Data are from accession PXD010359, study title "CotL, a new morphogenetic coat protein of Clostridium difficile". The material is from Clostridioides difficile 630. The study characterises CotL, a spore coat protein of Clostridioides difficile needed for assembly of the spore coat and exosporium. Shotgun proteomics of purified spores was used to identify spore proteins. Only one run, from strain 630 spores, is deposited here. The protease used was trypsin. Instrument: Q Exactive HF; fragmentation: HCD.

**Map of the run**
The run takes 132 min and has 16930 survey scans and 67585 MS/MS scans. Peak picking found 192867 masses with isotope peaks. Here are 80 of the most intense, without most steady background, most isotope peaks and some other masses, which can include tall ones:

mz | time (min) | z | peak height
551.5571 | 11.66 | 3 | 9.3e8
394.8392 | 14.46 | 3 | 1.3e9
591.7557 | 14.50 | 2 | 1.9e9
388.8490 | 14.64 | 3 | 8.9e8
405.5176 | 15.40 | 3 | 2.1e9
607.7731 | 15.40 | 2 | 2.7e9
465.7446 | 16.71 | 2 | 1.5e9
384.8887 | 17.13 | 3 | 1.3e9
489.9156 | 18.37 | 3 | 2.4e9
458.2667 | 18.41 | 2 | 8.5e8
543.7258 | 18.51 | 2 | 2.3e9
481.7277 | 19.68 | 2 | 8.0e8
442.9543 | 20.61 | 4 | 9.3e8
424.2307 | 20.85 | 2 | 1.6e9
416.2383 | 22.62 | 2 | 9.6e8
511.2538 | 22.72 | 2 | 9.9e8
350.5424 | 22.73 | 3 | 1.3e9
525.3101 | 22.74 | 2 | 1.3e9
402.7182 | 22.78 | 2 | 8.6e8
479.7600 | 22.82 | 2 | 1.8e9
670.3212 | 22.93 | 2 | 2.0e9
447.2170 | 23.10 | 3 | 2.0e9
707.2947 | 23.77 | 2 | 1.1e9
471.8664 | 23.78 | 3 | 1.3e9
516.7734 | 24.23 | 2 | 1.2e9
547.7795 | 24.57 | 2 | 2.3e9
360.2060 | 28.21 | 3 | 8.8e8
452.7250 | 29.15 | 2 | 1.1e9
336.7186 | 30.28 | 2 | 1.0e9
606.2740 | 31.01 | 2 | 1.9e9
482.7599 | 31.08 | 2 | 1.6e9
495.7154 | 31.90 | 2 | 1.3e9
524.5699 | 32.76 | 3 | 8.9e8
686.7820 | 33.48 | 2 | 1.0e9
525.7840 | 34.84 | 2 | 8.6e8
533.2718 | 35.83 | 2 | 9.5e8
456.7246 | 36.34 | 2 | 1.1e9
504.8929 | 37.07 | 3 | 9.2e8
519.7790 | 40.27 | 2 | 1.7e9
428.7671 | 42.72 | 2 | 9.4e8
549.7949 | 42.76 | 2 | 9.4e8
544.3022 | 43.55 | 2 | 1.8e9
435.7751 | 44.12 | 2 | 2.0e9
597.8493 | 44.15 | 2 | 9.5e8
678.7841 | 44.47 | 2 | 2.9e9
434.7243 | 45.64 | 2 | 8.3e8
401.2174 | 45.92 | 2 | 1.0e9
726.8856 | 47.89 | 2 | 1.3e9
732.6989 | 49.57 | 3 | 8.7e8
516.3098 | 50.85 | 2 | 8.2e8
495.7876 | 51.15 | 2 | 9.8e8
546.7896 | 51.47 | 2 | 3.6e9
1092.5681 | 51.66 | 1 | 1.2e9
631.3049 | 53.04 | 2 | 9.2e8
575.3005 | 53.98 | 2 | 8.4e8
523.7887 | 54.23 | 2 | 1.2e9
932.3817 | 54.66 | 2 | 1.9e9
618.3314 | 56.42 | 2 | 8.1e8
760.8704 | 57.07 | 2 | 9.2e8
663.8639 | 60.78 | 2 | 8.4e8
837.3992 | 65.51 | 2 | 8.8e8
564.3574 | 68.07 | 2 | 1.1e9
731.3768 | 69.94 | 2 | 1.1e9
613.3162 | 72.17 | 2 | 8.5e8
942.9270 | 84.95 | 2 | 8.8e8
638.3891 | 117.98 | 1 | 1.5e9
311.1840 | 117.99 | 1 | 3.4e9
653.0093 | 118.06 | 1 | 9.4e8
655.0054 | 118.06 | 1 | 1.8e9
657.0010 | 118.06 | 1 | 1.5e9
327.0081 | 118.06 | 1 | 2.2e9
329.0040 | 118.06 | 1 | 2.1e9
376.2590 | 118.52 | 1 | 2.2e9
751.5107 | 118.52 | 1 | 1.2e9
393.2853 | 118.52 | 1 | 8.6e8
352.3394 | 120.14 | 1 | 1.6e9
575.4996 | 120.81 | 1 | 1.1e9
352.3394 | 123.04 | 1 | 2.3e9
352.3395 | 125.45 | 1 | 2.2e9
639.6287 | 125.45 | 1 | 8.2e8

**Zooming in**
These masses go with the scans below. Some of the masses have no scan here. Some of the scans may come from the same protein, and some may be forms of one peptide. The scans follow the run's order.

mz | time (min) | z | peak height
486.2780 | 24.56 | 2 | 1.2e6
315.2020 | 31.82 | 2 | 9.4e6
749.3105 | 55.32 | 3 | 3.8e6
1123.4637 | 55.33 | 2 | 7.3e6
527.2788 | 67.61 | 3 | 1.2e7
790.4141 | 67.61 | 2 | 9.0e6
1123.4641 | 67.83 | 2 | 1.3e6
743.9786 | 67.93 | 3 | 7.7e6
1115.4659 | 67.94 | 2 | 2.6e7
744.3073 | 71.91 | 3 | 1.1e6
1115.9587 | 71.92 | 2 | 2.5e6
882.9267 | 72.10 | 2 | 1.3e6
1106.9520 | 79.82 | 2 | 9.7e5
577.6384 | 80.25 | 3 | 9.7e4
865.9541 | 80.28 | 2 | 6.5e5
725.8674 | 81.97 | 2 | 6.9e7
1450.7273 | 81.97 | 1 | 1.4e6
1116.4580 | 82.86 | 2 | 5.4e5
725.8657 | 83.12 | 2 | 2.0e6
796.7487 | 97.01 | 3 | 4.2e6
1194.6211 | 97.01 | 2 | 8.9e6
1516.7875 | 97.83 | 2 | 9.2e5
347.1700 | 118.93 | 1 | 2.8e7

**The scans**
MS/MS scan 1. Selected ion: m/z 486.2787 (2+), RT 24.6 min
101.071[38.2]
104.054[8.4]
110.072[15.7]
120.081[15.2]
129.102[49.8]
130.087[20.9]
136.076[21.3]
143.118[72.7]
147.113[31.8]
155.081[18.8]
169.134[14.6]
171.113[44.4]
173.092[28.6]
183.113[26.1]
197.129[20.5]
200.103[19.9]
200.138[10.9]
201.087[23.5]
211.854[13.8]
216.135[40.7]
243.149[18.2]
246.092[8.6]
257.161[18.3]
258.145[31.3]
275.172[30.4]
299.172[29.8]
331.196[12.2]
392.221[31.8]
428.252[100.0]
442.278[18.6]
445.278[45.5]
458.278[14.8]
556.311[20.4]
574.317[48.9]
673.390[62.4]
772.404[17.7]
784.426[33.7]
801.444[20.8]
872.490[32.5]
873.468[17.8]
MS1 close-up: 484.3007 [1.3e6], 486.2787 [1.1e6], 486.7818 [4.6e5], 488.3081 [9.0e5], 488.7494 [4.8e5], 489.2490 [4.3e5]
Leading candidate: VAQVEGIQK
Conf.: very high, 99%
Annotated peaks:
ion	m/z
y1+ +K	147.113
y2+ +Q	275.172
y4+ +GI	445.278
y5+ +E	574.317
y6+ +V	673.390
y7+ +Q	801.444
y8+ +A	872.490
b2+ +VA	171.113
b3+ +Q	299.172
y1-H2O+	129.102
y1-NH3+	130.087
y2-H2O+	257.161
y2-NH3+	258.145
y4-NH3+	428.252
y5-H2O+	556.311
y7-NH3+	784.426
y7-H2O++	392.221
a2+	143.118
internal AQ	200.103
imm. Q	101.071

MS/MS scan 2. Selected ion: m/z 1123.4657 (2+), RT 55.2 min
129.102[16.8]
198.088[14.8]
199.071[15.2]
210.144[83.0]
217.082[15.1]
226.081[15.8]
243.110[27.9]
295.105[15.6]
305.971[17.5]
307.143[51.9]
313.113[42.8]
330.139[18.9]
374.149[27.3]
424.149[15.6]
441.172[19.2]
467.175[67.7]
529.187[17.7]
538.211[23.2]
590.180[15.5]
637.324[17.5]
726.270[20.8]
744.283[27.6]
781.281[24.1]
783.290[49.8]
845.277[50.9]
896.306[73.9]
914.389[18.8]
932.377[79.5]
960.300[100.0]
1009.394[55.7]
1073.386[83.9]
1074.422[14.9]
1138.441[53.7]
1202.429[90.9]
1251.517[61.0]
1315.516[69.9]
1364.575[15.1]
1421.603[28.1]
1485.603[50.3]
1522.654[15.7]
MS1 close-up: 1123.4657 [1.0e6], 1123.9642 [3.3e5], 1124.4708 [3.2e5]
Leading candidate: QNSESNTGLLEIDC[+57.0215]M[+15.9949]AC[+57.0215]C[+57.0215]K
Conf.: very high, 99%
Annotated peaks:
ion	m/z
y2+ +C[+57.0215]K	307.143
y3+ +C[+57.0215]	467.175
y4+ +A	538.211
y6+ +C[+57.0215]M[+15.9949]	845.277
y7+ +D	960.300
y8+ +I	1073.386
y9+ +E	1202.429
y10+ +L	1315.516
y12+ +GL	1485.603
b2+ +QN	243.110
b3+ +S	330.139
y1-H2O+	129.102
y6-CH4SO+	781.281
y7-CH4SO+	896.306
y8-CH4SO+	1009.394
y10-CH4SO+	1251.517
b2-NH3+	226.081
b3-NH3+	313.113
b4-H2O+	441.172
b5-NH3+	529.187
b7-NH3+	744.283
b9-NH3+	914.389
internal SE-H2O	199.071
internal SE	217.082

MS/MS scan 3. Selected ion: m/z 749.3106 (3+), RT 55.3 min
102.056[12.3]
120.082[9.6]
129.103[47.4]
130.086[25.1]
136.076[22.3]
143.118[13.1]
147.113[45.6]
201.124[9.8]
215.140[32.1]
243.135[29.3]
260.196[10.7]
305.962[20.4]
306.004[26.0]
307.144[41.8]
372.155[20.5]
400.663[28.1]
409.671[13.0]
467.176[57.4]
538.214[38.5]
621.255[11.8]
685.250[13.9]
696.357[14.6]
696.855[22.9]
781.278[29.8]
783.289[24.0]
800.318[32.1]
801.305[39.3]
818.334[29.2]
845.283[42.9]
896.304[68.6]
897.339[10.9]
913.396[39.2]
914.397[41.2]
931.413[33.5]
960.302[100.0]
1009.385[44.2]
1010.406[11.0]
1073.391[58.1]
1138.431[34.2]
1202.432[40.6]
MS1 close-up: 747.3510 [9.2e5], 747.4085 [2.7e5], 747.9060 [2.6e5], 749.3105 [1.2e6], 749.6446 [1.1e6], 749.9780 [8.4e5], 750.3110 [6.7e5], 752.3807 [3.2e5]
Same neutral mass as scan 2, at another charge and at about the same time. Recurring here: scan 2's y2+, y3+, y4+, y6+, y7+, y8+ and y9+.
Leading candidate: QNSESNTGLLEIDC[+57.0215]M[+15.9949]AC[+57.0215]C[+57.0215]K
Conf.: very high, 99%
Annotated peaks:
ion	m/z
y1+ +K	147.113
y2+ +C[+57.0215]	307.144
y3+ +C[+57.0215]	467.176
y4+ +A	538.214
y5+ +M[+15.9949]	685.250
y6+ +C[+57.0215]	845.283
y7+ +D	960.302
y8+ +I	1073.391
y9+ +E	1202.432
b8+	818.334
b9+ +L	931.413
y1-H2O+	129.103
y1-NH3+	130.086
y6-CH4SO+	781.278
y7-CH4SO+	896.304
y9-CH4SO+	1138.431
b8-H2O+	800.318
b8-NH3+	801.305
b9-H2O+	913.396
b9-NH3+	914.397
internal LE-CO	215.140
internal LE	243.135
imm. E	102.056

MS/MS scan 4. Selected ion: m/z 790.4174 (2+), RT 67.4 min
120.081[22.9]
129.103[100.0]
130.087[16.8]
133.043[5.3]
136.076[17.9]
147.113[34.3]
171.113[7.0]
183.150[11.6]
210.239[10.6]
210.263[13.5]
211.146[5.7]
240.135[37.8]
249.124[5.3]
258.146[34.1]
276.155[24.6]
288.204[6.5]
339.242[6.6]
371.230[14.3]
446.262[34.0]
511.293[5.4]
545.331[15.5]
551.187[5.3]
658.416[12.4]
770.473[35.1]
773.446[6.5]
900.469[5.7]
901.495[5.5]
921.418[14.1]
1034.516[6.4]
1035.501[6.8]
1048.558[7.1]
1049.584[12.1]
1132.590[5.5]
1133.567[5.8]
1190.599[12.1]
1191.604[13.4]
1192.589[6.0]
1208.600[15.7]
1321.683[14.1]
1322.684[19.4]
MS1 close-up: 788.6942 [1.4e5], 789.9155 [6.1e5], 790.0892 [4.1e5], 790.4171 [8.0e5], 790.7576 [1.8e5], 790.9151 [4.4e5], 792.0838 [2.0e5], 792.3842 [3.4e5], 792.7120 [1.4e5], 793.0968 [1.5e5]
Leading candidate: KEIC[+57.0215]FQDIVGIEK selected as M+1
Conf.: very high, 99%
Annotated peaks:
ion	m/z
y1+ +K	147.113
y2+ +E	276.155
y4+ +GI	446.262
y5+ +V	545.331
y6+ +I	658.416
y7+ +D	773.446
y8+ +Q	901.495
y9+ +F	1048.558
y10+ +C[+57.0215]	1208.600
y11+ +I	1321.683
b2+ +KE	258.146
b3+ +I	371.230
b7+	921.418
b9+ +IV	1133.567
b10+ +G	1190.599
y1-H2O+	129.103
y1-NH3+	130.087
b2-H2O+	240.135
internal GI	171.113
imm. F	120.081
imm. C(cam)	133.043
b10+ 13C	1191.604
y11+ 13C	1322.684

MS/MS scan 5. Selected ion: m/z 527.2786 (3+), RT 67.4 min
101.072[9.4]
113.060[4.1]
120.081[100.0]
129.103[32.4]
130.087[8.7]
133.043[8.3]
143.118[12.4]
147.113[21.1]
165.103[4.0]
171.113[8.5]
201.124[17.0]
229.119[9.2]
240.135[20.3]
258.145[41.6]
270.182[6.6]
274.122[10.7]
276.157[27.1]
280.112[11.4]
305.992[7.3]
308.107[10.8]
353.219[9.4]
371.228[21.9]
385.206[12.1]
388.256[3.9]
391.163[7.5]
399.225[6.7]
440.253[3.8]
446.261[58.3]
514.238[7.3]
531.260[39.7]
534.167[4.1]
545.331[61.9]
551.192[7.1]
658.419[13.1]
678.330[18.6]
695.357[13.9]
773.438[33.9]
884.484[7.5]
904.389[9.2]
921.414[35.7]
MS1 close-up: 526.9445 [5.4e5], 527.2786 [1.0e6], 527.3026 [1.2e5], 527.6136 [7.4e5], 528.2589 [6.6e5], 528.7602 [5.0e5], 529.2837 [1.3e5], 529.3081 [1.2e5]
Leading candidate: KEIC[+57.0215]FQDIVGIEK selected as M+1
Conf.: very high, 99%
Annotated peaks:
ion	m/z
y1+ +K	147.113
y2+ +E	276.157
y4+ +GI	446.261
y5+ +V	545.331
y6+ +I	658.419
y7+ +D	773.438
b2+ +KE	258.145
b3+ +I	371.228
b4+ +C[+57.0215]	531.260
b5+ +F	678.330
b7+ +QD	921.414
y1-H2O+	129.103
y1-NH3+	130.087
y8-NH3+	884.484
b2-H2O+	240.135
b3-H2O+	353.219
b4-NH3+	514.238
b7-NH3+	904.389
internal GI-CO	143.118
internal GI	171.113
internal DI-CO	201.124
internal DI	229.119
internal IVG	270.182
internal IC[+57.0215]	274.122
internal C[+57.0215]F-CO	280.112
internal C[+57.0215]F	308.107
internal DIVG	385.206
internal FQD	391.163
internal VGIE	399.225
internal C[+57.0215]FQD	551.192
imm. Q	101.072
imm. F	120.081
imm. C(cam)	133.043

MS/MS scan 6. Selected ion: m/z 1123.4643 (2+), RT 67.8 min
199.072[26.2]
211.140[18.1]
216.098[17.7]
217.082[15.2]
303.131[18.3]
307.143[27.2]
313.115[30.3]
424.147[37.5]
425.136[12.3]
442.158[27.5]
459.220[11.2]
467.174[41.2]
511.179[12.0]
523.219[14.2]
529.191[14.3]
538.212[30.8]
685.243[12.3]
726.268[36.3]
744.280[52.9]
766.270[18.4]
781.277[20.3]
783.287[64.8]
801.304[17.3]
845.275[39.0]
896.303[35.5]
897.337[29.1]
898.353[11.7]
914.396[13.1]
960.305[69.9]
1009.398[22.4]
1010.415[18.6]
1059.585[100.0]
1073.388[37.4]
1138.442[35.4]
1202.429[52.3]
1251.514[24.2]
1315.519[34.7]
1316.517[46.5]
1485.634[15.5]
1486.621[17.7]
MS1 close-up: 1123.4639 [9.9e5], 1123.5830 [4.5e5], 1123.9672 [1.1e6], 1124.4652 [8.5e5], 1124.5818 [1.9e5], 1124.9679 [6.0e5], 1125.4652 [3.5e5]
The same precursor as scan 2, but 13 min later. Shared peaks include scan 2's y3+, y4+, y6+, y7+, y8+, y9+, y10+ and y12+.
Leading candidate: QNSESNTGLLEIDC[+57.0215]M[+15.9949]AC[+57.0215]C[+57.0215]K
Conf.: very high, 98%
Annotated peaks:
ion	m/z
y2+ +C[+57.0215]K	307.143
y3+ +C[+57.0215]	467.174
y4+ +A	538.212
y5+ +M[+15.9949]	685.243
y6+ +C[+57.0215]	845.275
y7+ +D	960.305
y8+ +I	1073.388
y9+ +E	1202.429
y10+ +L	1315.519
y12+ +GL	1485.634
y6-CH4SO+	781.277
y7-CH4SO+	896.303
y10-CH4SO+	1251.514
b3-NH3+	313.115
b4-NH3+	442.158
b5-NH3+	529.191
b7-NH3+	744.280
b8-NH3+	801.304
b9-NH3+	914.396
internal SE-H2O	199.072
internal NT	216.098
internal SE	217.082
internal SNT	303.131
y10+ 13C	1316.517

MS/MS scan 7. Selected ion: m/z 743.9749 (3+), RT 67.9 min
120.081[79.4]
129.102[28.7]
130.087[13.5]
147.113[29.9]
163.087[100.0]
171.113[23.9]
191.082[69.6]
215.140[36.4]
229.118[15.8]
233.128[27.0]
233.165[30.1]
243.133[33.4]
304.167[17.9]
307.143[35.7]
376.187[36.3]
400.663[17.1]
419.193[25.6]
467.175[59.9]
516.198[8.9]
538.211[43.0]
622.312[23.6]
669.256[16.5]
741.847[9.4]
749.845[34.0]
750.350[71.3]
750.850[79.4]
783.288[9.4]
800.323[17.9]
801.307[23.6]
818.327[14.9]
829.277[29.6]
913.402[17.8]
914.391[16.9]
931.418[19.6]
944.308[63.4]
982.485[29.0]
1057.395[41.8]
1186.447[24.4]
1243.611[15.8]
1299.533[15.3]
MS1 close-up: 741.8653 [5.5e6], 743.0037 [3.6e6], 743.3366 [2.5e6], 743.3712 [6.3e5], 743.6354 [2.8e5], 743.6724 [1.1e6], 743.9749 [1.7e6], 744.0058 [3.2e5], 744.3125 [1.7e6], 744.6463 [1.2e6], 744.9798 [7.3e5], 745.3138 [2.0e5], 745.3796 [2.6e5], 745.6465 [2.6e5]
Relative to scan 3, this peptide measures about 16.01 Da lighter. Shared peaks include that scan's b8+, b9+, y1+, y2+, y3+ and y4+. Moved by the same mass: that scan's y5+ to 669.256, y6+ to 829.277, y7+ to 944.308, y8+ to 1057.395, y9+ to 1186.447.
Leading candidate: QNSESNTGLLEIDC[+57.0215]MAC[+57.0215]C[+57.0215]K
Conf.: high, 90%
Annotated peaks:
ion	m/z
y1+ +K	147.113
y2+ +C[+57.0215]	307.143
y3+ +C[+57.0215]	467.175
y4+ +A	538.211
y5+ +M	669.256
y6+ +C[+57.0215]	829.277
y7+ +D	944.308
y8+ +I	1057.395
y9+ +E	1186.447
y10+ +L	1299.533
b8+	818.327
b9+ +L	931.418
y1-H2O+	129.102
y1-NH3+	130.087
b8-H2O+	800.323
b8-NH3+	801.307
b9-H2O+	913.402
b9-NH3+	914.391

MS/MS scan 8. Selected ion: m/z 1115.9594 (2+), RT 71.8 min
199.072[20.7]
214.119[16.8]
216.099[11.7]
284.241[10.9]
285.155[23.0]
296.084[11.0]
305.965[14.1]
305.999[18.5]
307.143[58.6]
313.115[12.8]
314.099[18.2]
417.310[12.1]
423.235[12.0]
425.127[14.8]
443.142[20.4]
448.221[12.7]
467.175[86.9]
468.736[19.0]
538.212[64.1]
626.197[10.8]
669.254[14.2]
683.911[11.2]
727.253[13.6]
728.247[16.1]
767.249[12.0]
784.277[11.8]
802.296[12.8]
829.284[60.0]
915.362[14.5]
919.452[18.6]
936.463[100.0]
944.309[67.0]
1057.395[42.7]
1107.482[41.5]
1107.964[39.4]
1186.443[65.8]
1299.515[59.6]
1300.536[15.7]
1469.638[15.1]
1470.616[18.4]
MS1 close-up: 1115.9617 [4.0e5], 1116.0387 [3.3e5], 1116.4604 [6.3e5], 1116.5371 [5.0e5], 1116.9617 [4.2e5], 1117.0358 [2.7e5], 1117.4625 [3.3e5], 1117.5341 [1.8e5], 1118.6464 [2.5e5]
Relative to scan 7, this peptide measures about 1.00 Da heavier. The peaks in common include scan 7's y3+, y4+, y5+, y6+, y7+, y8+, y9+ and y10+.
Leading candidate: QN[+0.9840]SESNTGLLEIDC[+57.0215]MAC[+57.0215]C[+57.0215]K
Conf.: high, 90%
Annotated peaks:
ion	m/z
y2+ +C[+57.0215]K	307.143
y3+ +C[+57.0215]	467.175
y4+ +A	538.212
y5+ +M	669.254
y6+ +C[+57.0215]	829.284
y7+ +D	944.309
y8+ +I	1057.395
y9+ +E	1186.443
y10+ +L	1299.515
y12+ +GL	1469.638
b3-H2O+	313.115
b3-NH3+	314.099
b4-NH3+	443.142
b9-NH3+	915.362
a2+	216.099

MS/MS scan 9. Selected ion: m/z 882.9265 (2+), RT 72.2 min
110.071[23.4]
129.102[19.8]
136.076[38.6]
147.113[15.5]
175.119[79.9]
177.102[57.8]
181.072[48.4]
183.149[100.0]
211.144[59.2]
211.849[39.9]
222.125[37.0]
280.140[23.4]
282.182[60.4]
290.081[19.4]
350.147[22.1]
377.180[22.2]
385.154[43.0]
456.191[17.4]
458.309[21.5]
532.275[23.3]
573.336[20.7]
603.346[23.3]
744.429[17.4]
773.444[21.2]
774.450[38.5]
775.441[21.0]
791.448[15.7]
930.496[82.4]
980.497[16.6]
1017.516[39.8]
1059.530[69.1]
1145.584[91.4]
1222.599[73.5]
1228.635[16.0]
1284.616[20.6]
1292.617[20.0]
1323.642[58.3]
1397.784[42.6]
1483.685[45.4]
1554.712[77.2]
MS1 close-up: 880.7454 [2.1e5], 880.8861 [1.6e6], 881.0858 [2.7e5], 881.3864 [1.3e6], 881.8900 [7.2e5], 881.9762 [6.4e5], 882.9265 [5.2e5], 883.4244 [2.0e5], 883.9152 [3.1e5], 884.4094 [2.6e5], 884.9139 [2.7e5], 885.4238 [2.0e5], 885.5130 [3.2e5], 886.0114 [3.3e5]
Leading candidate: PLAC[+57.0215]TYEGELVELDR
Conf.: very high, 99%
Annotated peaks:
ion	m/z
y1+ +R	175.119
y4+ +ELD	532.275
y6+ +LV	744.429
y8+ +GE	930.496
y9+ +E	1059.530
y10+ +Y	1222.599
y11+ +T	1323.642
y12+ +C[+57.0215]	1483.685
y13+ +A	1554.712
b2+ +PL	211.144
b3+ +A	282.182
a2+	183.149
imm. Y	136.076

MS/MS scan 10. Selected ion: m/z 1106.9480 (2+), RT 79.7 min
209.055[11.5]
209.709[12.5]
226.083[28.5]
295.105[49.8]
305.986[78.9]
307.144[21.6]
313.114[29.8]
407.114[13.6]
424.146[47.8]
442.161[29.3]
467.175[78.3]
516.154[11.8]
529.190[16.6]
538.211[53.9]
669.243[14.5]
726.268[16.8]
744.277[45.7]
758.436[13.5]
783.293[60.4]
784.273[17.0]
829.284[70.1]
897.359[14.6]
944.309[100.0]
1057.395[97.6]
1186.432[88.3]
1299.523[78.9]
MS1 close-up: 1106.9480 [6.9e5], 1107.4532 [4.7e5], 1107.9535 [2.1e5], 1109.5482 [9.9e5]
Relative to scan 7, the neutral mass is about 17.02 Da lighter. Shared peaks include that scan's y2+, y3+, y4+, y6+, y7+, y8+, y9+ and y10+.
Leading candidate: [-17.0265]-QNSESNTGLLEIDC[+57.0215]MAC[+57.0215]C[+57.0215]K
Conf.: very high, 99%
Annotated peaks:
ion	m/z
y2+ +C[+57.0215]K	307.144
y3+ +C[+57.0215]	467.175
y4+ +A	538.211
y6+ +C[+57.0215]M	829.284
y7+ +D	944.309
y8+ +I	1057.395
y9+ +E	1186.432
y10+ +L	1299.523
b2+ +[-17.0265]-QN	226.083
b3+ +S	313.114
b4+ +E	442.161
b5+ +S	529.190
b7+ +NT	744.277
b2-NH3+	209.055
b3-H2O+	295.105
b4-H2O+	424.146
b7-H2O+	726.268
b8-H2O+	783.293
b8-NH3+	784.273
b9-NH3+	897.359

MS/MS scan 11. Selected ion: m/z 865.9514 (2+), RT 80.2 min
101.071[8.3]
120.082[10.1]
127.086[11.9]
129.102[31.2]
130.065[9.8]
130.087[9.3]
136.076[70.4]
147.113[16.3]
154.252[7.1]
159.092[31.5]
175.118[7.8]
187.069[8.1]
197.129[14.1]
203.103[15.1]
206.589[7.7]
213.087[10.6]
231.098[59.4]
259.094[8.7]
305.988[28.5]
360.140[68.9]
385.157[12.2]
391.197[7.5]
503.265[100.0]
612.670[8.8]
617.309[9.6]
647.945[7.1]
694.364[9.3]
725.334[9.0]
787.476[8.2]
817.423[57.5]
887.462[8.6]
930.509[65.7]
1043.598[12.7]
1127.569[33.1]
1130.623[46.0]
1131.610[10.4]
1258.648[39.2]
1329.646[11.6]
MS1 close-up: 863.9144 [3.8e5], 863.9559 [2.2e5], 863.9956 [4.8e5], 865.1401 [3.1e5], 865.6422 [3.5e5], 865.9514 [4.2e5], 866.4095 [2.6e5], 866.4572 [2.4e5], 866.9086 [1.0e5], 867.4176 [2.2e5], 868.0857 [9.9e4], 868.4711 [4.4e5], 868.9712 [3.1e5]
Leading candidate: TEEIQSIISLNPC[+57.0215]VK
Conf.: very high, 99%
Annotated peaks:
ion	m/z
y1+ +K	147.113
y4+ +PC[+57.0215]V	503.265
y5+ +N	617.309
y7+ +SL	817.423
y8+ +I	930.509
y9+ +I	1043.598
y10+ +S	1130.623
b2+ +TE	231.098
b3+ +E	360.140
y1-H2O+	129.102
y1-NH3+	130.087
b2-H2O+	213.087
a2+	203.103
internal EE	259.094
imm. Q	101.071

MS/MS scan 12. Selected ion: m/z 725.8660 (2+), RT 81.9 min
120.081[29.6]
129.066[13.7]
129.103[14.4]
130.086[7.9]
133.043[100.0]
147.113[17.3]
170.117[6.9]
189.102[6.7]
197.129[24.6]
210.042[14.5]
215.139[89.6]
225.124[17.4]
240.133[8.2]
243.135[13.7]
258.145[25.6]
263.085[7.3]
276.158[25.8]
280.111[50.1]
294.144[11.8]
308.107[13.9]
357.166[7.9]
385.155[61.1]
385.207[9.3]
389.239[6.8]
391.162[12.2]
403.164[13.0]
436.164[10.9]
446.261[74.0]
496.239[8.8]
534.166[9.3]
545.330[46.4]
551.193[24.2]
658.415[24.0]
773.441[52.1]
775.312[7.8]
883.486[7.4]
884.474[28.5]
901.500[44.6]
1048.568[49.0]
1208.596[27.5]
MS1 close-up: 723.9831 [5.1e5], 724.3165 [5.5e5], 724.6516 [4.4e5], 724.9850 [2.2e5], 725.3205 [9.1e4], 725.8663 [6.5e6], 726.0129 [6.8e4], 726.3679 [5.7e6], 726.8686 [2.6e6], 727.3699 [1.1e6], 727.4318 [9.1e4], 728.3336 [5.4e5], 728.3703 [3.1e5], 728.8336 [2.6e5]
Leading candidate: EIC[+57.0215]FQDIVGIEK
Conf.: very high, 99%
Annotated peaks:
ion	m/z
y1+ +K	147.113
y2+ +E	276.158
y3+ +I	389.239
y4+ +G	446.261
y5+ +V	545.330
y6+ +I	658.415
y7+ +D	773.441
y8+ +Q	901.500
y9+ +F	1048.568
y10+ +C[+57.0215]	1208.596
b2+ +EI	243.135
b3+ +C[+57.0215]	403.164
y1-H2O+	129.103
y1-NH3+	130.086
y2-H2O+	258.145
y8-H2O+	883.486
y8-NH3+	884.474
b2-H2O+	225.124
b3-H2O+	385.155
b6-H2O+	775.312
a2+	215.139
internal C[+57.0215]F-CO	280.111
internal C[+57.0215]F	308.107
internal DIVG	385.207
internal FQD	391.162
internal C[+57.0215]FQ	436.164
internal C[+57.0215]FQD	551.193
imm. F	120.081
imm. C(cam)	133.043

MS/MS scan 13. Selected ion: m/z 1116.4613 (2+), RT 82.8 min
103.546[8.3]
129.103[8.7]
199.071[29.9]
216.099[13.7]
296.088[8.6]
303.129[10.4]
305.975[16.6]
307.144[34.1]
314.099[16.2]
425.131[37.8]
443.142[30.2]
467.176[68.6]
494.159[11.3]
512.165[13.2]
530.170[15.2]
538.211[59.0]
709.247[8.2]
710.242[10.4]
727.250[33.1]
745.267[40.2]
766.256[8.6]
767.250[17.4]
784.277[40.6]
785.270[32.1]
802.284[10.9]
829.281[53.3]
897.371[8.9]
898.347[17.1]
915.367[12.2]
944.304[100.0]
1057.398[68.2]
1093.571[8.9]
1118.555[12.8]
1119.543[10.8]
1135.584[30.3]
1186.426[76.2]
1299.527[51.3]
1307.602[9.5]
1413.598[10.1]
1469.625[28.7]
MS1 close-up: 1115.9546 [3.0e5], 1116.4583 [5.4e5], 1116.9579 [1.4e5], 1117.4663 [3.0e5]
Leading candidate: QN[+0.9840]SESNTGLLEIDC[+57.0215]MAC[+57.0215]C[+57.0215]K selected as M+1
Conf.: high, 90%
Annotated peaks:
ion	m/z
y2+ +C[+57.0215]K	307.144
y3+ +C[+57.0215]	467.176
y4+ +A	538.211
y6+ +C[+57.0215]M	829.281
y7+ +D	944.304
y8+ +I	1057.398
y9+ +E	1186.426
y10+ +L	1299.527
y12+ +GL	1469.625
y1-H2O+	129.103
b3-NH3+	314.099
b4-NH3+	443.142
b5-NH3+	530.170
b7-NH3+	745.267
b8-NH3+	802.284
b9-NH3+	915.367
a2+	216.099
a3+	303.129

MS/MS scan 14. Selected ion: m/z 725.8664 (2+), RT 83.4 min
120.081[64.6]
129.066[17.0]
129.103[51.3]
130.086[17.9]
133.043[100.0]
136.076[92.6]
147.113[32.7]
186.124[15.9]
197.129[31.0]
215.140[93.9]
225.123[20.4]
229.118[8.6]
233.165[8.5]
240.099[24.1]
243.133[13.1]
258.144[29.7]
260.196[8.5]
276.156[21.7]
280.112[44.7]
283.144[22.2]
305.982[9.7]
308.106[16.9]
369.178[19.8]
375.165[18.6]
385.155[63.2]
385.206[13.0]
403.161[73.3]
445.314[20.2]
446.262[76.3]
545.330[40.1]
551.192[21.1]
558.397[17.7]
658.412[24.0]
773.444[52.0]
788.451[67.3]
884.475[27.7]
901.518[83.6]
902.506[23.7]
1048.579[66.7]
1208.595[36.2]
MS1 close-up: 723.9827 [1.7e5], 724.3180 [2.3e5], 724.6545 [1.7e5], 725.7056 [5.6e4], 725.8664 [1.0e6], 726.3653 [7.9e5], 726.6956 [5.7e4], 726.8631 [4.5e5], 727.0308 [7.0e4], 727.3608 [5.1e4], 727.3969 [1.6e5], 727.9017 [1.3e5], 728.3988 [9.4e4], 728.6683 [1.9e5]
The same precursor as scan 12. Shared peaks include that scan's y1+, y2+, y4+, y5+, y6+, y7+, y9+ and y10+.
Leading candidate: EIC[+57.0215]FQDIVGIEK
Conf.: very high, 99%
Annotated peaks:
ion	m/z
y1+ +K	147.113
y2+ +E	276.156
y4+ +GI	446.262
y5+ +V	545.330
y6+ +I	658.412
y7+ +D	773.444
y9+ +FQ	1048.579
y10+ +C[+57.0215]	1208.595
b2+ +EI	243.133
b3+ +C[+57.0215]	403.161
y1-H2O+	129.103
y1-NH3+	130.086
y2-H2O+	258.144
y8-NH3+	884.475
b2-H2O+	225.123
b3-H2O+	385.155
a2+	215.140
a3+	375.165
internal DI	229.118
internal C[+57.0215]F-CO	280.112
internal C[+57.0215]F	308.106
internal DIVG	385.206
internal C[+57.0215]FQD	551.192
imm. F	120.081
imm. C(cam)	133.043

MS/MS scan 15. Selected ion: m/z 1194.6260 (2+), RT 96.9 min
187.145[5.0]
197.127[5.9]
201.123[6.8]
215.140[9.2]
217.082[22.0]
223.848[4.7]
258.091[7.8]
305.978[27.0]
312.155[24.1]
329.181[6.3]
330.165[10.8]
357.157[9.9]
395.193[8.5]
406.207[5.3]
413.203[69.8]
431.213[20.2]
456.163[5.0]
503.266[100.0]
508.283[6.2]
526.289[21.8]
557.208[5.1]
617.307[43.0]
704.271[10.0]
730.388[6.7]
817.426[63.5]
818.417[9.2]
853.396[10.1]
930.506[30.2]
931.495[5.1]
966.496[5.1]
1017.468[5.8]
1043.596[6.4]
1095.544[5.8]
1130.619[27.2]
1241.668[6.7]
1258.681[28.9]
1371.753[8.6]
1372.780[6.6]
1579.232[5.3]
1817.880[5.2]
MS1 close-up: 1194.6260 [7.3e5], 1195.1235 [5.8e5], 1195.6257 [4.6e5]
Relative to scan 11, this peptide measures about 657.35 Da heavier. Recurring here: that scan's y4+, y5+, y7+, y8+, y9+ and y10+. Moved by the same mass: that scan's b3+ to 1017.468 (b9+ here).
Leading candidate: DTITINTEEIQSIISLNPC[+57.0215]VK
Conf.: high, 90%
Annotated peaks:
ion	m/z
y3+ +C[+57.0215]VK	406.207
y4+ +P	503.266
y5+ +N	617.307
y6+ +L	730.388
y7+ +S	817.426
y8+ +I	930.506
y9+ +I	1043.596
y10+ +S	1130.619
y11+ +Q	1258.681
y12+ +I	1371.753
b2+ +DT	217.082
b3+ +I	330.165
b4+ +T	431.213
b9+	1017.468
y11-NH3+	1241.668
b3-H2O+	312.155
b4-H2O+	413.203
b5-H2O+	526.289
internal TI-CO	187.145
internal TI-H2O	197.127
internal SI	201.123
internal TI	215.140
internal PC[+57.0215]	258.091
internal TIN	329.181
internal PC[+57.0215]V	357.157

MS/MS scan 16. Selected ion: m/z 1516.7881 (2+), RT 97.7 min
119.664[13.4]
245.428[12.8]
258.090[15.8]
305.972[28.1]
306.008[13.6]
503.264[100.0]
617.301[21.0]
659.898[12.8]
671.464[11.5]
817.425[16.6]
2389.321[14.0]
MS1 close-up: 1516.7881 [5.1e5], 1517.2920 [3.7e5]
Leading candidate: AESSIRDTITINTEEIQSIISLNPC[+57.0215]VK selected as M+1
Conf.: low, 60%
Competing matches: other, low, 40%
Annotated peaks:
ion	m/z
y4+	503.264
y5+ +N	617.301
y7+ +SL	817.425
internal PC[+57.0215]	258.090

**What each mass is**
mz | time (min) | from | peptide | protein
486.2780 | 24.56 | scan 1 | VAQVEGIQK | sipL
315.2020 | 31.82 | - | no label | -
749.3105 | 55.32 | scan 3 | QNSESNTGLLEIDC[+57.0215]M[+15.9949]AC[+57.0215]C[+57.0215]K | sipL
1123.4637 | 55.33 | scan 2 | QNSESNTGLLEIDC[+57.0215]M[+15.9949]AC[+57.0215]C[+57.0215]K | sipL
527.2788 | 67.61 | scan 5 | KEIC[+57.0215]FQDIVGIEK selected as M+1 | sipL
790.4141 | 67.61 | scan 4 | KEIC[+57.0215]FQDIVGIEK selected as M+1 | sipL
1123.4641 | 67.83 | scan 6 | QNSESNTGLLEIDC[+57.0215]M[+15.9949]AC[+57.0215]C[+57.0215]K | sipL
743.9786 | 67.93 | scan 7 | QNSESNTGLLEIDC[+57.0215]MAC[+57.0215]C[+57.0215]K | sipL
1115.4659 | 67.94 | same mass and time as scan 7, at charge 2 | QNSESNTGLLEIDC[+57.0215]MAC[+57.0215]C[+57.0215]K | sipL
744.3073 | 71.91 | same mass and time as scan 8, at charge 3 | QN[+0.9840]SESNTGLLEIDC[+57.0215]MAC[+57.0215]C[+57.0215]K | sipL
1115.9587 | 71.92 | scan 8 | QN[+0.9840]SESNTGLLEIDC[+57.0215]MAC[+57.0215]C[+57.0215]K | sipL
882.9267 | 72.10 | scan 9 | PLAC[+57.0215]TYEGELVELDR | sipL
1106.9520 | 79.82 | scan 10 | [-17.0265]-QNSESNTGLLEIDC[+57.0215]MAC[+57.0215]C[+57.0215]K | sipL
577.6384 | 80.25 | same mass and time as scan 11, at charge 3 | TEEIQSIISLNPC[+57.0215]VK | sipL
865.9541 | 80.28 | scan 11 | TEEIQSIISLNPC[+57.0215]VK | sipL
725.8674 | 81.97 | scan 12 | EIC[+57.0215]FQDIVGIEK | sipL
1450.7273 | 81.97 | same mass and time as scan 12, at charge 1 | EIC[+57.0215]FQDIVGIEK | sipL
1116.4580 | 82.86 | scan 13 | QN[+0.9840]SESNTGLLEIDC[+57.0215]MAC[+57.0215]C[+57.0215]K selected as M+1 | sipL
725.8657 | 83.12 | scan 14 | EIC[+57.0215]FQDIVGIEK | sipL
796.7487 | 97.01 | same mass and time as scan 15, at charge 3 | DTITINTEEIQSIISLNPC[+57.0215]VK | sipL
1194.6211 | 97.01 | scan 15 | DTITINTEEIQSIISLNPC[+57.0215]VK | sipL
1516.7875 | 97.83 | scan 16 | AESSIRDTITINTEEIQSIISLNPC[+57.0215]VK selected as M+1 (uncertain) | sipL, if the peptide is right
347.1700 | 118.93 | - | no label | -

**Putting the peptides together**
- Scans 1, 2, 3, 4, 5, 6, 7, 8, 9, 10, 11, 12, 13, 14 and 15: 7 peptides of Spore coat protein (sipL, Q181G7). These scans cover residues 145-153, 156-168, 175-195, 216-230 and 265-283 of its 516 residues. Scan 16 may belong here too.